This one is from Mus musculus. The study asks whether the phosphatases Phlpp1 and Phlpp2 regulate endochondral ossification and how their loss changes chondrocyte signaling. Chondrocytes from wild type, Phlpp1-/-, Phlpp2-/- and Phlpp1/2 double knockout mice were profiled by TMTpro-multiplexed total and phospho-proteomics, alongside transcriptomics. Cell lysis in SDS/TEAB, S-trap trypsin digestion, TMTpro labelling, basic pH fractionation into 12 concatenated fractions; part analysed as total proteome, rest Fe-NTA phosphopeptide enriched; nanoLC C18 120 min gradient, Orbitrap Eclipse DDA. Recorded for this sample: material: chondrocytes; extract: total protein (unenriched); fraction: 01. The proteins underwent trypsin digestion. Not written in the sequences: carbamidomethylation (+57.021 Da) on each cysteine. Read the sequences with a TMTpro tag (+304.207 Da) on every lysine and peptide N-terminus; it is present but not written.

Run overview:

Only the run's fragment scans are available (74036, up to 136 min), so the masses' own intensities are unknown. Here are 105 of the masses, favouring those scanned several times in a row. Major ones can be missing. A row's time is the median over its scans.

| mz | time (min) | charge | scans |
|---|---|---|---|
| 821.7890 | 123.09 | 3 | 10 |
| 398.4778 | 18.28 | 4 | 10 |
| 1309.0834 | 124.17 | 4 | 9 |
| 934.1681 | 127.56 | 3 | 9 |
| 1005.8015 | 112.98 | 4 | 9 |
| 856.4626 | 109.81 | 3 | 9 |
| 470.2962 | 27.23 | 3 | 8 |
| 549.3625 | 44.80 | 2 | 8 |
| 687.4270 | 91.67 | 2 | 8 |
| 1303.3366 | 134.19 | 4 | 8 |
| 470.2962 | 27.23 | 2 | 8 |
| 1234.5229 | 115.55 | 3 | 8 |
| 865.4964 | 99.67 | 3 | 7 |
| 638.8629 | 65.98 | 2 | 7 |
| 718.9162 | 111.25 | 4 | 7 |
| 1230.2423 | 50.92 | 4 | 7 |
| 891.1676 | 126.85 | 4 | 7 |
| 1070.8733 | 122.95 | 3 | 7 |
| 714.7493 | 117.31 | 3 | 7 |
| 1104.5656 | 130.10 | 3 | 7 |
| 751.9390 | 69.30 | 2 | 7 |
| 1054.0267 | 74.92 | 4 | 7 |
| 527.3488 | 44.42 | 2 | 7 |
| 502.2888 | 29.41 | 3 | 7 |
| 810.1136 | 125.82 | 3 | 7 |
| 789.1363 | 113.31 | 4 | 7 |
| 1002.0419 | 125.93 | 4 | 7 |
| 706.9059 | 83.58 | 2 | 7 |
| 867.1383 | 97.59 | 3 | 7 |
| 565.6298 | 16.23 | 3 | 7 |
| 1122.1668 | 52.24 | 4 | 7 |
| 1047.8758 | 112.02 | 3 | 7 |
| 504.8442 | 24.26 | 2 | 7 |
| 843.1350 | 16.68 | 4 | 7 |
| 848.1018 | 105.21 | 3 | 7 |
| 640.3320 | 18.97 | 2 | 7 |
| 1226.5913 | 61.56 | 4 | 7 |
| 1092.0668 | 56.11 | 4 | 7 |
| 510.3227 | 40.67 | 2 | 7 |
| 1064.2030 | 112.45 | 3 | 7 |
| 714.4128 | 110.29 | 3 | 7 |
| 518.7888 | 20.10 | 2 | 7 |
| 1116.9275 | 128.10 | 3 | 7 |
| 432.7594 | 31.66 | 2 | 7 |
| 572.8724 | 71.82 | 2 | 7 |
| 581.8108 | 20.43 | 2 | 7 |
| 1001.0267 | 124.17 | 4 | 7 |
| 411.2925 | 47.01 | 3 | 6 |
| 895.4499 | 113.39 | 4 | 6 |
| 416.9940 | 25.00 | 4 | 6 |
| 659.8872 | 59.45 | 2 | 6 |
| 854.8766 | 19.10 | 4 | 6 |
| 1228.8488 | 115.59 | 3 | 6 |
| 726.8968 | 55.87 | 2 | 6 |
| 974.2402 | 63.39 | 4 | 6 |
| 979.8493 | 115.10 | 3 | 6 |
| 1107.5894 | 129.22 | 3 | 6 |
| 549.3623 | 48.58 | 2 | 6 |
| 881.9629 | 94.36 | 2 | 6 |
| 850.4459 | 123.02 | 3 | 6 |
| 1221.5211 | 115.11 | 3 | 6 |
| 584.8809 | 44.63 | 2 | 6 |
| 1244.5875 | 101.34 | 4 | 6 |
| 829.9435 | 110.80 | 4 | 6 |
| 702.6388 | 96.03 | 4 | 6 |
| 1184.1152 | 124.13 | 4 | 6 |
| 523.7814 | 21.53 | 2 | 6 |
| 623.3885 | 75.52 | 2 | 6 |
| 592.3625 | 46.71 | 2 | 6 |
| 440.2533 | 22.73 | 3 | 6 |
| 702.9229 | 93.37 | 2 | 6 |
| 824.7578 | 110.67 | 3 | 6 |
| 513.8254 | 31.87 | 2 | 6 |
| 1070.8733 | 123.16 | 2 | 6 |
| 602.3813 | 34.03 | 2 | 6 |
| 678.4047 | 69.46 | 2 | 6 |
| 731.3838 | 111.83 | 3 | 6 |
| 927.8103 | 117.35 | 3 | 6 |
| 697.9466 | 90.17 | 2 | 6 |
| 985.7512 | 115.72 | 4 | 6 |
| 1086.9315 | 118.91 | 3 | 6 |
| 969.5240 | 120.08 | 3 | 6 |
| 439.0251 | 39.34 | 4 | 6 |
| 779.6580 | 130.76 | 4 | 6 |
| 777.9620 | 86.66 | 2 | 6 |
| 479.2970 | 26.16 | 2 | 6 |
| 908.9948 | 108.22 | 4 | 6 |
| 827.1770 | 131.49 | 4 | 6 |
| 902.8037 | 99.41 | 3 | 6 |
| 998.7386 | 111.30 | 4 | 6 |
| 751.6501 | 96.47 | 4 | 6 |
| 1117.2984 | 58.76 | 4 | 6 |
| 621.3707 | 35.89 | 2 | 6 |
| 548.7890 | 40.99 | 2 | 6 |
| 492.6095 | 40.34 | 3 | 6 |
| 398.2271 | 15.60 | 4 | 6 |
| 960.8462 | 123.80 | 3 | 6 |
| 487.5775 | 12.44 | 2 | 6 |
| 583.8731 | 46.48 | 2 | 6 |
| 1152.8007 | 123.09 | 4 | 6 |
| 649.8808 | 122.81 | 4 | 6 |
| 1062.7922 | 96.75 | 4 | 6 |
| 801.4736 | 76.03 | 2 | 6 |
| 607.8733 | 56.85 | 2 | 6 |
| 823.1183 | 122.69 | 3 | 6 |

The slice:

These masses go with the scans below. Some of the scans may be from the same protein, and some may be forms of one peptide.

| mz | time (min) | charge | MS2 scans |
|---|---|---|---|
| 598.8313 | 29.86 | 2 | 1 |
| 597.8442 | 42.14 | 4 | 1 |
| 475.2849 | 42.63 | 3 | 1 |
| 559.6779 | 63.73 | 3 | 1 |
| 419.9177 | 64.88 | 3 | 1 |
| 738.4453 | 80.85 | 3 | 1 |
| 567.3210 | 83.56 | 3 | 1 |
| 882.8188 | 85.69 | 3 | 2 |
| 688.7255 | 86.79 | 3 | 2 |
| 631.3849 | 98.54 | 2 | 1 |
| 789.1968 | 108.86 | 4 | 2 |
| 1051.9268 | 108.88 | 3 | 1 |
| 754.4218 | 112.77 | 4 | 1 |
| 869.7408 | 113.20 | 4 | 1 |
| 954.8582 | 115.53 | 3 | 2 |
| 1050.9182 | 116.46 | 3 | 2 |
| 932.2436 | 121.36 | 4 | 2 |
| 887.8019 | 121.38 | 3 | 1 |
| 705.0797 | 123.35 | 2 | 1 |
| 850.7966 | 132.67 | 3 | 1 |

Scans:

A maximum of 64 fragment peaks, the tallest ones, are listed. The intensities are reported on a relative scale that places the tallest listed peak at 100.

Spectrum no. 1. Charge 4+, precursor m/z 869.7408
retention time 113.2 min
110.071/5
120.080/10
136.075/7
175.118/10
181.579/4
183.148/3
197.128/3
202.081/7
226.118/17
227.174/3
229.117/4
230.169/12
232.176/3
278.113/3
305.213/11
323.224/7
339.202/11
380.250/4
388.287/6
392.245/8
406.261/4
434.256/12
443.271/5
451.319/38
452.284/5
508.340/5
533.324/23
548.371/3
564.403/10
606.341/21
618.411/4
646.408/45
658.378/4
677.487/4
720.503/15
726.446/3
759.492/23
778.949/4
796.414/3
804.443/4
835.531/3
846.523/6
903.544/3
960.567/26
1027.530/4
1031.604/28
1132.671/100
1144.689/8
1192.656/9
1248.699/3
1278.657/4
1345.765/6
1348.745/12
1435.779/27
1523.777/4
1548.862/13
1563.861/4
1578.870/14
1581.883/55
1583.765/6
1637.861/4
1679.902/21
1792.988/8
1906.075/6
Putative IDs:
1. EVILSGGAINSPQLLMLSGVGNADDLRK - 99%
From: Choline dehydrogenase, mitochondrial (Chdh, Q8BJ64)
Annotation: [(202.081, "internal NS"), (226.118, "internal PQ"), (227.174, "internal IL"), (229.117, "internal DL"), (305.213, "tag ion"), (339.202, "internal PQL"), (406.261, "a1"), (434.256, "b1"), (451.319, "y1"), (452.284, "internal PQLL"), (533.324, "b2"), (618.411, "a3"), (646.408, "b3"), (720.503, "y3"), (759.492, "b4"), (835.531, "y4"), (846.523, "b5"), (903.544, "b6"), (960.567, "b7"), (1031.604, "b8"), (1144.689, "b9"), (1192.656, "y8"), (1345.765, "b11"), (1348.745, "y10"), (1435.779, "y11"), (1548.862, "y12"), (1679.902, "y13"), (1792.988, "y14"), (1906.075, "y15")]

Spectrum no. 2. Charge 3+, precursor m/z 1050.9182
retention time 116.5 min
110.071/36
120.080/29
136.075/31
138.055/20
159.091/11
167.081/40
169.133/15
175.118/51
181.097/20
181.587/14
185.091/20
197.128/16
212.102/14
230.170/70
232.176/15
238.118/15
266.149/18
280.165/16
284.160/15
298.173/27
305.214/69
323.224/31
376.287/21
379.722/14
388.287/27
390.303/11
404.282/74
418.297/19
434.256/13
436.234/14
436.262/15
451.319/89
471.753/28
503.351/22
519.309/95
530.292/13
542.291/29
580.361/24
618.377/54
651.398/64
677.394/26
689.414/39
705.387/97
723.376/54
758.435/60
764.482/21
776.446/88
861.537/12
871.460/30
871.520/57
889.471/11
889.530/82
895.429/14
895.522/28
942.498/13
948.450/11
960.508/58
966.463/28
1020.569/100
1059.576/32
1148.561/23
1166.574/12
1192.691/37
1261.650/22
Putative IDs:
1. VVDASIMPSVVSGNLNAPTVMIAEK - 99%
From: Choline dehydrogenase, mitochondrial (Chdh, Q8BJ64)
Annotation: [(266.149, "internal PSV-H2O"), (284.160, "internal PSV"), (305.214, "tag ion"), (376.287, "a1"), (404.282, "b1"), (451.319, "y1"), (503.351, "b2"), (580.361, "y2"), (618.377, "b3"), (651.398, "y3"), (689.414, "b4"), (758.435, "b5-H2O"), (764.482, "y4"), (776.446, "b5"), (861.537, "a6"), (871.520, "b6-H2O"), (889.530, "b6"), (895.522, "y5"), (1020.569, "b7"), (1192.691, "y8")]

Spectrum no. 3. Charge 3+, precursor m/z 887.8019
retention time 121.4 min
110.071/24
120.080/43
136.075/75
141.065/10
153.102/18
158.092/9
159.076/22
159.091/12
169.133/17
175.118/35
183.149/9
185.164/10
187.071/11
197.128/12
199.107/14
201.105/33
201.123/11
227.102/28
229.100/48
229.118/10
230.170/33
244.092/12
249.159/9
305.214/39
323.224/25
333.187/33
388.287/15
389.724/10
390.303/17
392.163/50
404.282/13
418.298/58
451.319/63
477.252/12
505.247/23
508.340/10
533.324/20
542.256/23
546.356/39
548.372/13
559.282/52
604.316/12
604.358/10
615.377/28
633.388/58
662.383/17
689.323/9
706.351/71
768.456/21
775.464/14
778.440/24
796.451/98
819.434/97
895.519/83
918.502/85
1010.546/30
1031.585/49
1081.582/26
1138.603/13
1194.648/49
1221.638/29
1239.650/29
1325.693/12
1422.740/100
Putative IDs:
1. LQSYVN(deam)AGTPMYLVIFPEGTR - 99%
From: 1-acyl-sn-glycerol-3-phosphate acyltransferase epsilon (Agpat5, Q9D1E8)
Annotation: [(120.080, "immonium F"), (136.075, "immonium Y"), (141.065, "internal GT-H2O"), (158.092, "y1-NH3"), (159.076, "internal GT"), (175.118, "y1"), (187.071, "internal N(deam)A"), (199.107, "internal TP"), (201.105, "internal PM-CO"), (227.102, "internal PE"), (229.100, "internal PM"), (244.092, "internal N(deam)AG"), (305.214, "tag ion"), (333.187, "y3"), (390.303, "a1"), (392.163, "internal PMY"), (418.298, "b1"), (505.247, "internal PMYL"), (542.256, "y5-NH3"), (546.356, "b2"), (559.282, "y5"), (604.316, "internal PMYLV"), (615.377, "b3-H2O"), (633.388, "b3"), (689.323, "y6-NH3"), (706.351, "y6"), (768.456, "a4"), (778.440, "b4-H2O"), (796.451, "b4"), (819.434, "y7"), (895.519, "b5"), (918.502, "y8"), (1010.546, "b6"), (1031.585, "y9"), (1081.582, "b7"), (1138.603, "b8"), (1194.648, "y10"), (1221.638, "b9-H2O"), (1239.650, "b9"), (1325.693, "y11"), (1422.740, "y12")]

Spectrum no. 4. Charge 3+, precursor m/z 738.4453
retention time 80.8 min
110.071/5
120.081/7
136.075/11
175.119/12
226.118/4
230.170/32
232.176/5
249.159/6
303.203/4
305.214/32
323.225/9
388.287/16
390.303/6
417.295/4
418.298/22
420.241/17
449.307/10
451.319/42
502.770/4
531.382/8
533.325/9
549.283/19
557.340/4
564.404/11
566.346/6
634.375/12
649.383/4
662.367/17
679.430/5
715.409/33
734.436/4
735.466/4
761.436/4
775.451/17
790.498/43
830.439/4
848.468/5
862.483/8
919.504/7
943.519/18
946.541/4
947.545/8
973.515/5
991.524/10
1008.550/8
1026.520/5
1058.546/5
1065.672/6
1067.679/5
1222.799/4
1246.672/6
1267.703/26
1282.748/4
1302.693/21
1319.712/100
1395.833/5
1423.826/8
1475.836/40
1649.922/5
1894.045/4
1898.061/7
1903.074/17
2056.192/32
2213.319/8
Putative IDs:
1. DELLSEKPEIK - 99%
From: Nuclear factor 1 B-type (Nfib, P97863)
Annotation: [(305.214, "tag ion"), (420.241, "b1"), (451.319, "y1"), (549.283, "b2"), (564.404, "y2"), (634.375, "a3"), (649.383, "internal SEK"), (662.367, "b3"), (775.451, "b4"), (790.498, "y4"), (862.483, "b5"), (973.515, "b6-H2O"), (991.524, "b6"), (1222.799, "y5"), (1395.833, "a7"), (1423.826, "b7"), (1649.922, "b9"), (2213.319, "precursor")]
Further peaks fit a co-eluting peptide: LDIDSAPITAR/2 at m/z 738.42, with y1 175.119, b2 533.325, y5 557.340, y7 715.409, b4 761.436, y8 830.439, b5 848.468, b6 919.504, y9 943.519, y10 1058.546

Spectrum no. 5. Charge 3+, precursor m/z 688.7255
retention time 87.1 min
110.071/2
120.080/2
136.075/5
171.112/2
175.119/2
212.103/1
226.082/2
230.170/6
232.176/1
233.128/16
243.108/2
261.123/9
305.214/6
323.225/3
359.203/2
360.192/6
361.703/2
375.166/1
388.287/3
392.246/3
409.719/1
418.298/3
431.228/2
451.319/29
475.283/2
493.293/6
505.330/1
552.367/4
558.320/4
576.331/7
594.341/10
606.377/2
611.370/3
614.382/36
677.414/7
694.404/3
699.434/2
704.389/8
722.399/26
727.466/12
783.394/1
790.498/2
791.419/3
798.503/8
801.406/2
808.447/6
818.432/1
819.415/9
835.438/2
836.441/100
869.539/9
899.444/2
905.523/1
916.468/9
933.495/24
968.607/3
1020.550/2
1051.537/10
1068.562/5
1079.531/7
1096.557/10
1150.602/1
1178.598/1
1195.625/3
Putative IDs:
1. STTQNPYVAALYK - 99%
From: Phospholipid phosphatase 3 (Plpp3, Q99JY8)
Annotation: [(136.075, "immonium Y"), (171.112, "internal VA"), (212.103, "internal NP"), (233.128, "internal PY-CO"), (243.108, "internal QN"), (261.123, "internal PY"), (305.214, "tag ion"), (360.192, "internal PYV"), (375.166, "internal NPY"), (392.246, "b1"), (431.228, "internal PYVA"), (451.319, "y1"), (475.283, "b2-H2O"), (493.293, "b2"), (576.331, "b3-H2O"), (594.341, "b3"), (614.382, "y2"), (694.404, "a4"), (704.389, "b4-H2O"), (722.399, "b4"), (727.466, "y3"), (798.503, "y4"), (808.447, "a5"), (818.432, "b5-H2O"), (819.415, "b5-NH3"), (836.441, "b5"), (869.539, "y5"), (916.468, "b6-NH3"), (933.495, "b6"), (968.607, "y6"), (1068.562, "a7"), (1079.531, "b7-NH3"), (1096.557, "b7"), (1178.598, "b8-NH3"), (1195.625, "b8")]

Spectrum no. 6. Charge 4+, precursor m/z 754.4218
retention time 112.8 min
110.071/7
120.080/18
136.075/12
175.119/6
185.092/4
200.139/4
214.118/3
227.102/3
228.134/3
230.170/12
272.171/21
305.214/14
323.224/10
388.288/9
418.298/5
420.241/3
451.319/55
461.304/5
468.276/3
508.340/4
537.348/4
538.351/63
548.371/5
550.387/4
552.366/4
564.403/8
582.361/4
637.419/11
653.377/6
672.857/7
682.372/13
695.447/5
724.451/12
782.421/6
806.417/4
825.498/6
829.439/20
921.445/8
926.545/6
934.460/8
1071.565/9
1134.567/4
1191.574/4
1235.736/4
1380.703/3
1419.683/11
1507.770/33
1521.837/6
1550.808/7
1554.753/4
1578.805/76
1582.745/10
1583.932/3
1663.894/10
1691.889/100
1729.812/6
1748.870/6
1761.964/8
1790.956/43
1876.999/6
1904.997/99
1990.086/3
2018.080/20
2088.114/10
Putative IDs:
1. GVTEDDGRPIYALVNLATTSVSK - 99%
From: Non-structural maintenance of chromosomes element 1 homolog (Nsmce1, Q9D720)
Annotation: [(136.075, "immonium Y"), (200.139, "internal NL-CO"), (214.118, "internal VN"), (228.134, "internal NL"), (305.214, "tag ion"), (451.319, "y1"), (461.304, "b2"), (538.351, "y2"), (637.419, "y3"), (672.857, "b10^2+"), (724.451, "y4"), (806.417, "b5"), (825.498, "y5"), (921.445, "b6"), (926.545, "y6"), (1134.567, "b8"), (1507.770, "b11"), (1550.808, "a12"), (1578.805, "b12"), (1663.894, "a13"), (1691.889, "b13"), (1790.956, "b14"), (1876.999, "a15"), (1904.997, "b15"), (1990.086, "a16"), (2018.080, "b16")]

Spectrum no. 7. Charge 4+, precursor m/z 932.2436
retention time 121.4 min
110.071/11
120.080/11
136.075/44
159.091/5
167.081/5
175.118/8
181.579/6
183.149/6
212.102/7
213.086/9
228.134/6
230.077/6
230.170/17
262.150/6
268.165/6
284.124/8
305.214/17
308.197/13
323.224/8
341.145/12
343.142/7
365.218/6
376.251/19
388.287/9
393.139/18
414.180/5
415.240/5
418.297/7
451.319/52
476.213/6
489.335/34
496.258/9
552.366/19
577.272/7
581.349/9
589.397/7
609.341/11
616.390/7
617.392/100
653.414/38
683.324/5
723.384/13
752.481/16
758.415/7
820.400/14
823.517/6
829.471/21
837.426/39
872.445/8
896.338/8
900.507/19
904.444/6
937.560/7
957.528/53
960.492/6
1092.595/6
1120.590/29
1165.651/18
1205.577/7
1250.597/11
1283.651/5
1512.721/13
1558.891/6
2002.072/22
Putative IDs:
1. AIQPDAGYYNDLVPPIGMLNNPMNAVTTK - 99%
From: pre-mRNA 3' end processing protein WDR33 (Wdr33, Q8K4P0)
Annotation: [(136.075, "immonium Y"), (212.102, "internal NP"), (213.086, "internal PD"), (228.134, "internal LN"), (230.077, "internal ND"), (268.165, "internal PIG"), (284.124, "internal PDA"), (305.214, "tag ion"), (308.197, "internal PPI"), (341.145, "internal QPD"), (343.142, "internal NPM"), (365.218, "internal PPIG"), (376.251, "b1"), (393.139, "internal YND"), (414.180, "internal PMNA"), (451.319, "y1"), (489.335, "b2"), (496.258, "internal PPIGM"), (552.366, "y2"), (589.397, "a3"), (609.341, "internal PPIGML"), (617.392, "b3"), (653.414, "y3"), (752.481, "y4"), (823.517, "y5"), (829.471, "b5"), (900.507, "b6"), (937.560, "y6"), (957.528, "b7"), (1092.595, "a8"), (1120.590, "b8"), (1165.651, "y8"), (1283.651, "b9"), (1512.721, "b11"), (2002.072, "y16")]

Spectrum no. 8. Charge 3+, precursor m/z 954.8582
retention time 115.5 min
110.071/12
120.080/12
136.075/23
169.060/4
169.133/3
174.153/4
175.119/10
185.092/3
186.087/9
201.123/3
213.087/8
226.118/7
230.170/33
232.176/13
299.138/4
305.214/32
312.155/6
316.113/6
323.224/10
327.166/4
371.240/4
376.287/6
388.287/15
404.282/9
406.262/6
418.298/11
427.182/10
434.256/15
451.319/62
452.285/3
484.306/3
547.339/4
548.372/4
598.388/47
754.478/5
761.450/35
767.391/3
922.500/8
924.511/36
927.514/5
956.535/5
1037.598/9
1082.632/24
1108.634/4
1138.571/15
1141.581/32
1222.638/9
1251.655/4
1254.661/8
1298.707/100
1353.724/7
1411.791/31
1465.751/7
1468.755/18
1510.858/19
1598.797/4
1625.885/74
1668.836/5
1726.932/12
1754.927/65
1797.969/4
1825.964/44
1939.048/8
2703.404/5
Putative IDs:
1. ETKDTDIVDEAIYYFK - 99%
From: Actin-related protein 2/3 complex subunit 3 (Arpc3, Q9JM76)
Annotation: [(120.080, "immonium F"), (136.075, "immonium Y"), (305.214, "tag ion"), (316.113, "internal DEA"), (406.262, "a1"), (434.256, "b1"), (451.319, "y1"), (484.306, "b3^2+"), (598.388, "y2"), (761.450, "y3"), (924.511, "y4"), (1037.598, "y5"), (1082.632, "b4"), (1108.634, "y6"), (1298.707, "b6"), (1411.791, "b7"), (1510.858, "b8"), (1625.885, "b9"), (1726.932, "a10"), (1754.927, "b10"), (1797.969, "a11"), (1825.964, "b11"), (1939.048, "b12")]

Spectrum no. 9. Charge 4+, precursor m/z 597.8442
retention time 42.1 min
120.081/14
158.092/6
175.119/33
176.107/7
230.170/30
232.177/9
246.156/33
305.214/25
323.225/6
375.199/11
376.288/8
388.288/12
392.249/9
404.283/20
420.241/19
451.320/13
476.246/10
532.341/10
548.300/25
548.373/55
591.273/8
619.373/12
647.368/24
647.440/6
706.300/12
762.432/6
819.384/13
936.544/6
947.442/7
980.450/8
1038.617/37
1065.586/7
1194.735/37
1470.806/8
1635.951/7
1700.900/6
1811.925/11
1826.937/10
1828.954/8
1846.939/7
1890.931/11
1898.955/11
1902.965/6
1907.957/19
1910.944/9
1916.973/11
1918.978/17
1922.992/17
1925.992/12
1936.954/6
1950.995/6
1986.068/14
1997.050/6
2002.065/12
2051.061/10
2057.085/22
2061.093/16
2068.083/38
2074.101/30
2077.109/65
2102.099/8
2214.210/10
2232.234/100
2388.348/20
Putative IDs:
1. VQTEKEEKEEAR - 99%
From: Pre-mRNA-processing factor 40 homolog A (Prpf40a, Q9R1C7)
Annotation: [(158.092, "y1-NH3"), (175.119, "y1"), (246.156, "y2"), (305.214, "tag ion"), (375.199, "y3"), (376.288, "a1"), (404.283, "b1"), (532.341, "b2"), (762.432, "b4"), (936.544, "y5"), (1065.586, "y6"), (1194.735, "b5"), (2388.348, "precursor")]

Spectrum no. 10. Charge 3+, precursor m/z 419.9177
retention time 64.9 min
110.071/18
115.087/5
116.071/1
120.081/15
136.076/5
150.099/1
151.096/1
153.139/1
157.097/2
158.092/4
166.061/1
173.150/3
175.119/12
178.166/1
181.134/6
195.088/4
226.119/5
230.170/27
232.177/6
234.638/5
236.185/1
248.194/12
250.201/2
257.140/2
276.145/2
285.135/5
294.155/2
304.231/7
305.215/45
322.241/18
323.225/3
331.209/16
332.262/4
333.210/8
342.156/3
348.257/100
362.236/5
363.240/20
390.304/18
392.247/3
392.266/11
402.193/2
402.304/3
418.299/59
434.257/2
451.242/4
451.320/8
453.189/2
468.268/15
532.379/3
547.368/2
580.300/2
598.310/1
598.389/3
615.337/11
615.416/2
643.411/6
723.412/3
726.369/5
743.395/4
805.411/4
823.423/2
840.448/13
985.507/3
Putative IDs:
1. LPQFHGVR - 99%
From: ORM1-like protein 2 (Ormdl2, Q9CQZ0)
Annotation: [(110.071, "immonium H"), (120.081, "immonium F"), (158.092, "y1-NH3"), (175.119, "y1"), (234.638, "y4^2+"), (294.155, "internal HGV"), (305.215, "tag ion"), (331.209, "y3"), (342.156, "internal FHG"), (390.304, "a1"), (418.299, "b1"), (451.242, "y4-NH3"), (468.268, "y4"), (598.310, "y5-NH3"), (615.337, "y5"), (615.416, "a3"), (643.411, "b3"), (726.369, "y6-NH3"), (743.395, "y6"), (823.423, "y7-NH3"), (840.448, "y7")]

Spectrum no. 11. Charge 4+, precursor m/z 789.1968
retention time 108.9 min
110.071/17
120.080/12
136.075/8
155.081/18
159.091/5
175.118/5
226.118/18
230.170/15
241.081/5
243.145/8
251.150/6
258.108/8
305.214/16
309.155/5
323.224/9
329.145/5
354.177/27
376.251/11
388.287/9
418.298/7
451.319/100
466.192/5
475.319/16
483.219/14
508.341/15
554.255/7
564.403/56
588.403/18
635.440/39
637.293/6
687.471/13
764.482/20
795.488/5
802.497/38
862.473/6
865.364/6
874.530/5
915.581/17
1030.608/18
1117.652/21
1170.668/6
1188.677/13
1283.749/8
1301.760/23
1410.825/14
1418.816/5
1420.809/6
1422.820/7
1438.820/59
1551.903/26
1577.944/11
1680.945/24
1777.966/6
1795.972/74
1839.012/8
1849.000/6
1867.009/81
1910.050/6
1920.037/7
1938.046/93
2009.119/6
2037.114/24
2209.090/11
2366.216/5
Putative IDs:
1. AVLVDLN(deam)GTLHIEDAAVPGAQEALK - 99%
From: Haloacid dehalogenase-like hydrolase domain-containing protein 2 (Hdhd2, Q3UGR5)
Annotation: [(110.071, "immonium H"), (155.081, "internal PG"), (226.118, "internal PGA"), (251.150, "internal LH"), (258.108, "internal QE"), (305.214, "tag ion"), (329.145, "internal AQE"), (354.177, "internal PGAQ"), (376.251, "b1"), (451.319, "y1"), (475.319, "b2"), (483.219, "internal PGAQE"), (554.255, "internal PGAQEA"), (564.403, "y2"), (588.403, "b3"), (635.440, "y3"), (687.471, "b4"), (764.482, "y4"), (802.497, "b5"), (874.530, "y5-H2O"), (915.581, "b6"), (1030.608, "b7"), (1117.652, "y8"), (1170.668, "b9-H2O"), (1188.677, "b9"), (1283.749, "b10-H2O"), (1301.760, "b10"), (1410.825, "a11"), (1420.809, "b11-H2O"), (1438.820, "b11"), (1551.903, "b12"), (1680.945, "b13"), (1777.966, "b14-H2O"), (1795.972, "b14"), (1839.012, "a15"), (1849.000, "b15-H2O"), (1867.009, "b15"), (1910.050, "a16"), (1920.037, "b16-H2O"), (1938.046, "b16"), (2009.119, "a17"), (2037.114, "b17")]

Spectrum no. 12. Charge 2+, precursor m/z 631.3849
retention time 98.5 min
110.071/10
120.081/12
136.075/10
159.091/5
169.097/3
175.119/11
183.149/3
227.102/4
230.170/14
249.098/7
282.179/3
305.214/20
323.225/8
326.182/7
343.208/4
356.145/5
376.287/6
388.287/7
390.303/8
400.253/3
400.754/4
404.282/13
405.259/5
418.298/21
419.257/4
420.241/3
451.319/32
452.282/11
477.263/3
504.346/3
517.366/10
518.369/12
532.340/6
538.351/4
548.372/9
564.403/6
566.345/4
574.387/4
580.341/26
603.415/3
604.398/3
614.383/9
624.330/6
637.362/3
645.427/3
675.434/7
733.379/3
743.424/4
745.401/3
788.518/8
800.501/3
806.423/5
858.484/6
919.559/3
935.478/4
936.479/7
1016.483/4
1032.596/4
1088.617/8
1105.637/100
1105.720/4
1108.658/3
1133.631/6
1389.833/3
Putative IDs:
1. VLSALMPAR - 99%
From: 1-acyl-sn-glycerol-3-phosphate acyltransferase epsilon (Agpat5, Q9D1E8)
Annotation: [(175.119, "y1"), (305.214, "tag ion"), (326.182, "y3-NH3"), (343.208, "y3"), (376.287, "a1"), (404.282, "b1"), (517.366, "b2"), (604.398, "b3"), (675.434, "b4"), (745.401, "y7"), (788.518, "b5"), (858.484, "y8"), (919.559, "b6")]

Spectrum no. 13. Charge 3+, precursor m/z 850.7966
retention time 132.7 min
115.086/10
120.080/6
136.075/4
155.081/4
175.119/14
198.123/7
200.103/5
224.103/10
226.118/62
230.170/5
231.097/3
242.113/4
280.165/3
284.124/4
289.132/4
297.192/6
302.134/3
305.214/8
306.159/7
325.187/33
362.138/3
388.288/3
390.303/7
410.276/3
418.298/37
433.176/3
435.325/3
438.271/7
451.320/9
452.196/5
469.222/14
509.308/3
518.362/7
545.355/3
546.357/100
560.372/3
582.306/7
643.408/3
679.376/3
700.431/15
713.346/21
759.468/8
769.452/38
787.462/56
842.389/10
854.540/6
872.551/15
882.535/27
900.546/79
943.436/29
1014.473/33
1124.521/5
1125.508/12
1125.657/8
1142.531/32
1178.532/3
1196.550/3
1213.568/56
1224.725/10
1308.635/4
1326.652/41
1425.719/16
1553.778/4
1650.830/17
Putative IDs:
1. LQPGSLPQVLAQATEMLYMR - 99%
From: Nuclear cap-binding protein subunit 1 (Ncbp1, Q3UYV9)
Annotation: [(136.075, "immonium Y"), (155.081, "internal PG"), (175.119, "y1"), (198.123, "internal QP-CO"), (200.103, "internal AQ"), (224.103, "internal PGS-H2O"), (226.118, "internal QP"), (231.097, "internal TE"), (242.113, "internal PGS"), (284.124, "internal ATE-H2O"), (289.132, "y2-NH3"), (302.134, "internal ATE"), (305.214, "tag ion"), (306.159, "y2"), (325.187, "internal PQV"), (362.138, "internal TEM"), (390.303, "a1"), (418.298, "b1"), (433.176, "internal ATEM"), (438.271, "internal LPQV"), (452.196, "y3-NH3"), (469.222, "y3"), (509.308, "internal PQVLA"), (518.362, "a2"), (546.357, "b2"), (582.306, "y4"), (643.408, "b3"), (700.431, "b4"), (713.346, "y5"), (759.468, "a5"), (769.452, "b5-H2O"), (787.462, "b5"), (842.389, "y6"), (872.551, "a6"), (882.535, "b6-H2O"), (900.546, "b6"), (943.436, "y7"), (1014.473, "y8"), (1124.521, "y9-H2O"), (1125.508, "y9-NH3"), (1125.657, "b8"), (1142.531, "y9"), (1196.550, "y10-NH3"), (1213.568, "y10"), (1224.725, "b9"), (1308.635, "y11-H2O"), (1326.652, "y11"), (1425.719, "y12"), (1553.778, "y13"), (1650.830, "y14")]

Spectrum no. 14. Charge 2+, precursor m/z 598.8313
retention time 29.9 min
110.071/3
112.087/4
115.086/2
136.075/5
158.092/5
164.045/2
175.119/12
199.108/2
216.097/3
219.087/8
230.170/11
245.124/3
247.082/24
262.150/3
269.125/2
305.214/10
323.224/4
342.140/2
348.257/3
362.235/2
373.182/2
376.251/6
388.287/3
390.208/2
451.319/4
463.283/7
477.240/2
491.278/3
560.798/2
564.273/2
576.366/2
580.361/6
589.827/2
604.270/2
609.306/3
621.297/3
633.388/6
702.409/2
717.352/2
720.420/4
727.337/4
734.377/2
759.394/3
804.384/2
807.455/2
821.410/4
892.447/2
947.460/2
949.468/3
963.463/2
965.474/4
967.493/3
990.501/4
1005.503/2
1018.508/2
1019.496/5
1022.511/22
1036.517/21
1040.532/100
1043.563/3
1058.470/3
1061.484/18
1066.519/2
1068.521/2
Putative IDs:
1. ASLGSSQSR - 99%
From: Zinc finger protein 280C (Znf280c, Q6P3Y5)
Annotation: [(112.087, "immonium R-NH3"), (158.092, "y1-NH3"), (175.119, "y1"), (245.124, "y2-NH3"), (262.150, "y2"), (305.214, "tag ion"), (348.257, "a1"), (373.182, "y3-NH3"), (376.251, "b1"), (390.208, "y3"), (463.283, "b2"), (477.240, "y4"), (564.273, "y5"), (576.366, "b3"), (589.827, "precursor-H2O^2+"), (604.270, "y6-NH3"), (621.297, "y6"), (633.388, "b4"), (702.409, "b5-H2O"), (717.352, "y7-NH3"), (720.420, "b5"), (734.377, "y7"), (804.384, "y8-NH3"), (807.455, "b6"), (821.410, "y8")]

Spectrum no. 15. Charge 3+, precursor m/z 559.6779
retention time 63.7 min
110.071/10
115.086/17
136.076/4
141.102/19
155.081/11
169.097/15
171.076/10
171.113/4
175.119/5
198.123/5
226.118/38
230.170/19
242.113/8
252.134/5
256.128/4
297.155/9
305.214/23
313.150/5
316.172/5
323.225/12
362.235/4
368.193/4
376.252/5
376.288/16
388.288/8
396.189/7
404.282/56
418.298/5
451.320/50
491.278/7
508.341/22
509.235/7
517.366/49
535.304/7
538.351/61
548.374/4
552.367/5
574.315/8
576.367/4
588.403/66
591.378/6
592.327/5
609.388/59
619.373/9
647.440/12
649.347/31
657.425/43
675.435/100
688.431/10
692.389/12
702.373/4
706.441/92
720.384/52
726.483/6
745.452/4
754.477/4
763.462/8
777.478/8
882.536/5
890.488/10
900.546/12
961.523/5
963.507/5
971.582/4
Putative IDs:
1. VIASPQAPASK - 99%
From: Coiled-coil domain-containing protein 86 (Ccdc86, Q9JJ89)
Annotation: [(141.102, "internal AP-CO"), (169.097, "internal AP"), (198.123, "internal PQ-CO"), (226.118, "internal PQ"), (256.128, "internal ASP"), (297.155, "internal PQA"), (305.214, "tag ion"), (313.150, "internal SPQ"), (368.193, "internal QAPA"), (376.288, "a1"), (404.282, "b1"), (451.320, "y1"), (517.366, "b2"), (538.351, "y2"), (588.403, "b3"), (591.378, "y3-H2O"), (609.388, "y3"), (647.440, "a4"), (657.425, "b4-H2O"), (675.435, "b4"), (688.431, "y4-H2O"), (706.441, "y4"), (754.477, "b5-H2O"), (777.478, "y5"), (882.536, "b6-H2O"), (900.546, "b6"), (971.582, "b7")]

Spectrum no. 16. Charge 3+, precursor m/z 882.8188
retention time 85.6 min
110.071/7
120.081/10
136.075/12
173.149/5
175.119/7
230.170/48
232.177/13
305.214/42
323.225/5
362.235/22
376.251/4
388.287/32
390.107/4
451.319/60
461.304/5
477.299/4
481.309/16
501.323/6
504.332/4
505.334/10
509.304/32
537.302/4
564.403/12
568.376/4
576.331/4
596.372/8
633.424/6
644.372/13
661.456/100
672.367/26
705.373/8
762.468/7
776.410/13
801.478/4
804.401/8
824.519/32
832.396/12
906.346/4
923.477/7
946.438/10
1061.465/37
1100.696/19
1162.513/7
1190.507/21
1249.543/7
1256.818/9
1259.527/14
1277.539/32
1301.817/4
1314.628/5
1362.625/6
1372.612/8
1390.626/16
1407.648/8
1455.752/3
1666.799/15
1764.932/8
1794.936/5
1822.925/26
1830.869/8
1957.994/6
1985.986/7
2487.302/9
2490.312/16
Putative IDs:
1. GFYCNDESIKYPLK - 99%
From: Phospholipid phosphatase 3 (Plpp3, Q99JY8)
Annotation: [(120.081, "immonium F"), (136.075, "immonium Y"), (305.214, "tag ion"), (362.235, "b1"), (390.107, "internal CND"), (451.319, "y1"), (481.309, "a2"), (509.304, "b2"), (564.403, "y2"), (568.376, "internal KY-CO"), (596.372, "internal KY"), (633.424, "internal SIK"), (644.372, "a3"), (661.456, "y3"), (672.367, "b3"), (762.468, "internal ESIK"), (804.401, "a4"), (824.519, "y4"), (832.396, "b4"), (946.438, "b5"), (1061.465, "b6"), (1162.513, "a7"), (1190.507, "b7"), (1249.543, "a8"), (1256.818, "y5"), (1259.527, "b8-H2O"), (1277.539, "b8"), (1362.625, "a9"), (1372.612, "b9-H2O"), (1390.626, "b9"), (1794.936, "a10"), (1822.925, "b10"), (1957.994, "a11"), (1985.986, "b11")]

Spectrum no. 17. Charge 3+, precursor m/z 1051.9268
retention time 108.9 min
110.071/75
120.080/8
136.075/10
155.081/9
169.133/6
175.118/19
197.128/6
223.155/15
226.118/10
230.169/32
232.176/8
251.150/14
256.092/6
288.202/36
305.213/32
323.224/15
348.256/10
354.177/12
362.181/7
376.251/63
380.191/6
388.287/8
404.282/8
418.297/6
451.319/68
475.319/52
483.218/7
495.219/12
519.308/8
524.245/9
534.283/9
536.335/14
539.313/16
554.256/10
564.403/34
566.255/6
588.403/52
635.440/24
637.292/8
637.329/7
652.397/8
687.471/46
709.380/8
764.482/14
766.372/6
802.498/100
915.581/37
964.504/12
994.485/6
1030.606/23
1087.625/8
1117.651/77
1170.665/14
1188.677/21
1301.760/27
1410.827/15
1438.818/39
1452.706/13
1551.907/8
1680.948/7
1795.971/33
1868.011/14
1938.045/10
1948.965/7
Same neutral mass as scan 11, at another charge and at about the same time. Shared peaks include scan 11's b13, b14, b16, y1, y2, y3, y4 and y8.
Putative IDs:
1. AVLVDLN(deam)GTLHIEDAAVPGAQEALK - 99%
From: Haloacid dehalogenase-like hydrolase domain-containing protein 2 (Hdhd2, Q3UGR5)
Annotation: [(110.071, "immonium H"), (155.081, "internal PG"), (169.133, "internal VP-CO"), (197.128, "internal VP"), (223.155, "internal LH-CO"), (226.118, "internal PGA"), (251.150, "internal LH"), (305.213, "tag ion"), (348.256, "a1"), (354.177, "internal PGAQ"), (362.181, "internal HIE-H2O"), (376.251, "b1"), (380.191, "internal HIE"), (451.319, "y1"), (475.319, "b2"), (483.218, "internal PGAQE"), (495.219, "internal HIED"), (554.256, "internal PGAQEA"), (564.403, "y2"), (588.403, "b3"), (635.440, "y3"), (687.471, "b4"), (764.482, "y4"), (802.498, "b5"), (915.581, "b6"), (1030.606, "b7"), (1087.625, "b8"), (1117.651, "y8"), (1170.665, "b9-H2O"), (1188.677, "b9"), (1301.760, "b10"), (1410.827, "a11"), (1438.818, "b11"), (1551.907, "b12"), (1680.948, "b13"), (1795.971, "b14"), (1938.045, "b16")]

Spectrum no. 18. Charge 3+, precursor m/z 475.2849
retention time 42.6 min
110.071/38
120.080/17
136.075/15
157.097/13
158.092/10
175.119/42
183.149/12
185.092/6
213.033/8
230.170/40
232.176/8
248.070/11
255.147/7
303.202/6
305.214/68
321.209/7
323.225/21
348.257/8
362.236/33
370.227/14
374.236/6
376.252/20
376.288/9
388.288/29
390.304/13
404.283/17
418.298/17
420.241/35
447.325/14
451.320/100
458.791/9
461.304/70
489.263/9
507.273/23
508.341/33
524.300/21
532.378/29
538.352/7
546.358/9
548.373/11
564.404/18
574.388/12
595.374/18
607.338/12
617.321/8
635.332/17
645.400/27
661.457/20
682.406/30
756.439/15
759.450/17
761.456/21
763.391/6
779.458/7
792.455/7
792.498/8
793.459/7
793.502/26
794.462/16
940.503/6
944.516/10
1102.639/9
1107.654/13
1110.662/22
Putative IDs:
1. DSQQPIK - 99%
From: pre-mRNA 3' end processing protein WDR33 (Wdr33, Q8K4P0)
Annotation: [(305.214, "tag ion"), (420.241, "b1"), (451.320, "y1"), (489.263, "b2-H2O"), (507.273, "b2"), (564.404, "y2"), (607.338, "a3"), (617.321, "b3-H2O"), (635.332, "b3"), (661.457, "y3"), (763.391, "b4")]

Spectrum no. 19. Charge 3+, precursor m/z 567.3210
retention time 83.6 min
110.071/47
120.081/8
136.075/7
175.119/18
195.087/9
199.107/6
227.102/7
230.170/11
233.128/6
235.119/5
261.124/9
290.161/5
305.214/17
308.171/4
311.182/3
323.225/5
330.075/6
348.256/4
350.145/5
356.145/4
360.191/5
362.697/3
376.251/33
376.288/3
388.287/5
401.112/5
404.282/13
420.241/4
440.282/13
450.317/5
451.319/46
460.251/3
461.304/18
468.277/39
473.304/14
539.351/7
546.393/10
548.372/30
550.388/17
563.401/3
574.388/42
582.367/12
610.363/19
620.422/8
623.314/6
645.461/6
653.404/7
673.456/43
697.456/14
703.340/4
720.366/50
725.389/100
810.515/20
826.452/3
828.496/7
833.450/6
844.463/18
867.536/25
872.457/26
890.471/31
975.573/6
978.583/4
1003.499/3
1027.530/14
Putative IDs:
1. APHDFMFVK - 99%
From: Dipeptidyl peptidase 8 (Dpp8, Q80YA7)
Annotation: [(110.071, "immonium H"), (120.081, "immonium F"), (305.214, "tag ion"), (348.256, "a1"), (350.145, "internal PHD"), (376.251, "b1"), (451.319, "y1"), (473.304, "b2"), (550.388, "y2"), (582.367, "a3"), (610.363, "b3"), (697.456, "y3"), (725.389, "b4"), (828.496, "y4"), (844.463, "a5"), (872.457, "b5"), (975.573, "y5"), (1003.499, "b6")]
Further peaks fit a co-eluting peptide: VGLVHGLPYVADR/3 at m/z 567.33, with y1 175.119, y4 460.251, b2 461.304, b3 574.388, y5 623.314, b4 673.456, y6 720.366, b5 810.515, y7 833.450, b6 867.536, y8 890.471, y9 1027.530

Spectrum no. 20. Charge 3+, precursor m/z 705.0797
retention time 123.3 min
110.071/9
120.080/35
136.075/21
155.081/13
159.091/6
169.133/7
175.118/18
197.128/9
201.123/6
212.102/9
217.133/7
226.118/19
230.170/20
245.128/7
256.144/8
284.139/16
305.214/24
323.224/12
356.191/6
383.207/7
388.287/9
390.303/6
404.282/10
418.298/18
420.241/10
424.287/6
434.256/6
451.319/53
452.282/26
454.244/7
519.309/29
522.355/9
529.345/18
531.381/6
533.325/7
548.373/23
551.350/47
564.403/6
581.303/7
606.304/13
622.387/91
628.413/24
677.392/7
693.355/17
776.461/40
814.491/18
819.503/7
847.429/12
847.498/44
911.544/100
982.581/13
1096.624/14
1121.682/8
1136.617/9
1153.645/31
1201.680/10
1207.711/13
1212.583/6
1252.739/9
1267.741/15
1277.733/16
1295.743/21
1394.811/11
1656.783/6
Putative IDs:
1. FVAPGALGNAPWVALVAR - 99%
From: E3 ubiquitin-protein ligase RNF149 (Rnf149, Q3U2C5)
Annotation: [(120.080, "immonium F"), (155.081, "internal PG"), (159.091, "immonium W"), (175.118, "y1"), (226.118, "internal APG"), (256.144, "internal PW-CO"), (284.139, "internal PW"), (305.214, "tag ion"), (356.191, "internal ALGN"), (383.207, "internal PWV"), (424.287, "a1"), (452.282, "b1"), (454.244, "internal APWV"), (529.345, "y5"), (551.350, "b2"), (622.387, "b3"), (628.413, "y6"), (776.461, "b5"), (814.491, "y7"), (819.503, "a6"), (847.498, "b6"), (911.544, "y8"), (982.581, "y9"), (1096.624, "y10"), (1136.617, "y11-NH3"), (1153.645, "y11")]

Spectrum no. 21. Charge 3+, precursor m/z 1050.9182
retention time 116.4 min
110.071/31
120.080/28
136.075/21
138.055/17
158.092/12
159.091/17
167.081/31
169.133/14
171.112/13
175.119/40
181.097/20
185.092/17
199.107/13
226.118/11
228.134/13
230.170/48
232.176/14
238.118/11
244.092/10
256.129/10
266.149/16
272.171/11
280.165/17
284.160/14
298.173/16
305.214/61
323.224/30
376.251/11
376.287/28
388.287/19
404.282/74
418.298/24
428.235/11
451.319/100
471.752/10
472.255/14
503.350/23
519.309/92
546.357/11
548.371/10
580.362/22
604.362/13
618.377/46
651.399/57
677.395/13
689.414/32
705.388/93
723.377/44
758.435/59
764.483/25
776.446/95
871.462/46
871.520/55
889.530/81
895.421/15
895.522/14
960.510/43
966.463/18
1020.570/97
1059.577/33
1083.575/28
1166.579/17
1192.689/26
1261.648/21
Same precursor as scan 2 and at about the same time. Recurring here: scan 2's b6, b7, y1, y2, y3, y4, y5 and y8.
Putative IDs:
1. VVDASIMPSVVSGNLNAPTVMIAEK - 99%
From: Choline dehydrogenase, mitochondrial (Chdh, Q8BJ64)
Annotation: [(167.081, "internal PS-H2O"), (171.112, "internal PT-CO"), (181.097, "internal PT-H2O"), (185.092, "internal PS"), (199.107, "internal PT"), (228.134, "internal NL"), (266.149, "internal PSV-H2O"), (280.165, "internal PTV-H2O"), (284.160, "internal PSV"), (298.173, "internal PTV"), (305.214, "tag ion"), (376.287, "a1"), (404.282, "b1"), (451.319, "y1"), (503.350, "b2"), (580.362, "y2"), (618.377, "b3"), (651.399, "y3"), (689.414, "b4"), (758.435, "b5-H2O"), (764.483, "y4"), (776.446, "b5"), (871.520, "b6-H2O"), (889.530, "b6"), (895.522, "y5"), (1020.570, "b7"), (1192.689, "y8")]

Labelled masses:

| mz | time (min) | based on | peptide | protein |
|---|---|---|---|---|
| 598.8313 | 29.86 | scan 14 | ASLGSSQSR | Znf280c |
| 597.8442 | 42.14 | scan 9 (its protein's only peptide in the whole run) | VQTEKEEKEEAR | Prpf40a (rests on one peptide) |
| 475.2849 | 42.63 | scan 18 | DSQQPIK | Wdr33 |
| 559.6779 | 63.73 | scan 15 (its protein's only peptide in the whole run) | VIASPQAPASK | Ccdc86 (rests on one peptide) |
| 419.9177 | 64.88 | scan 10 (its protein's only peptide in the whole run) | LPQFHGVR | Ormdl2 (rests on one peptide) |
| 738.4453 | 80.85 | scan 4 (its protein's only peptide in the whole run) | DELLSEKPEIK | Nfib (rests on one peptide) |
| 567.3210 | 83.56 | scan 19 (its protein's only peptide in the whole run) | APHDFMFVK | Dpp8 (rests on one peptide) |
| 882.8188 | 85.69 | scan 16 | GFYCNDESIKYPLK | Plpp3 |
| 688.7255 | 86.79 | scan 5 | STTQNPYVAALYK | Plpp3 |
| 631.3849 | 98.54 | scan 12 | VLSALMPAR | Agpat5 |
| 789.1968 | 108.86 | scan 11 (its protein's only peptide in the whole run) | AVLVDLN(deam)GTLHIEDAAVPGAQEALK | Hdhd2 (rests on one peptide) |
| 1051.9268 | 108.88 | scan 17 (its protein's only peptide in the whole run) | AVLVDLN(deam)GTLHIEDAAVPGAQEALK | Hdhd2 (rests on one peptide) |
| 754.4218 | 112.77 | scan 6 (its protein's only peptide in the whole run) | GVTEDDGRPIYALVNLATTSVSK | Nsmce1 (rests on one peptide) |
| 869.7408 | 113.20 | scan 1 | EVILSGGAINSPQLLMLSGVGNADDLRK | Chdh |
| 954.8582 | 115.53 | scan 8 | ETKDTDIVDEAIYYFK | Arpc3 |
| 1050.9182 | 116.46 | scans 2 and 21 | VVDASIMPSVVSGNLNAPTVMIAEK | Chdh |
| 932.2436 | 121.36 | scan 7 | AIQPDAGYYNDLVPPIGMLNNPMNAVTTK | Wdr33 |
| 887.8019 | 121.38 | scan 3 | LQSYVN(deam)AGTPMYLVIFPEGTR | Agpat5 |
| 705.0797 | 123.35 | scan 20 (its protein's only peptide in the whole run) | FVAPGALGNAPWVALVAR | Rnf149 (rests on one peptide) |
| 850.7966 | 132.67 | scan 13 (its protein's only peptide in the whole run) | LQPGSLPQVLAQATEMLYMR | Ncbp1 (rests on one peptide) |

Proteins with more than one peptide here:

- Scans 1, 2 and 21: 2 peptides of Choline dehydrogenase, mitochondrial (Chdh, Q8BJ64). These scans cover residues 293-320 and 544-568 of its 596 residues.
- Scans 3 and 12: 2 peptides of 1-acyl-sn-glycerol-3-phosphate acyltransferase epsilon (Agpat5, Q9D1E8). These scans cover residues 37-45 and 156-176 of its 365 residues.
- Scans 5 and 16: 2 peptides of Phospholipid phosphatase 3 (Plpp3, Q99JY8). These scans cover residues 65-78 and 117-129 of its 312 residues.
- Scans 7 and 18: 2 peptides of pre-mRNA 3' end processing protein WDR33 (Wdr33, Q8K4P0). These scans cover residues 81-109 and 265-271 of its 1330 residues.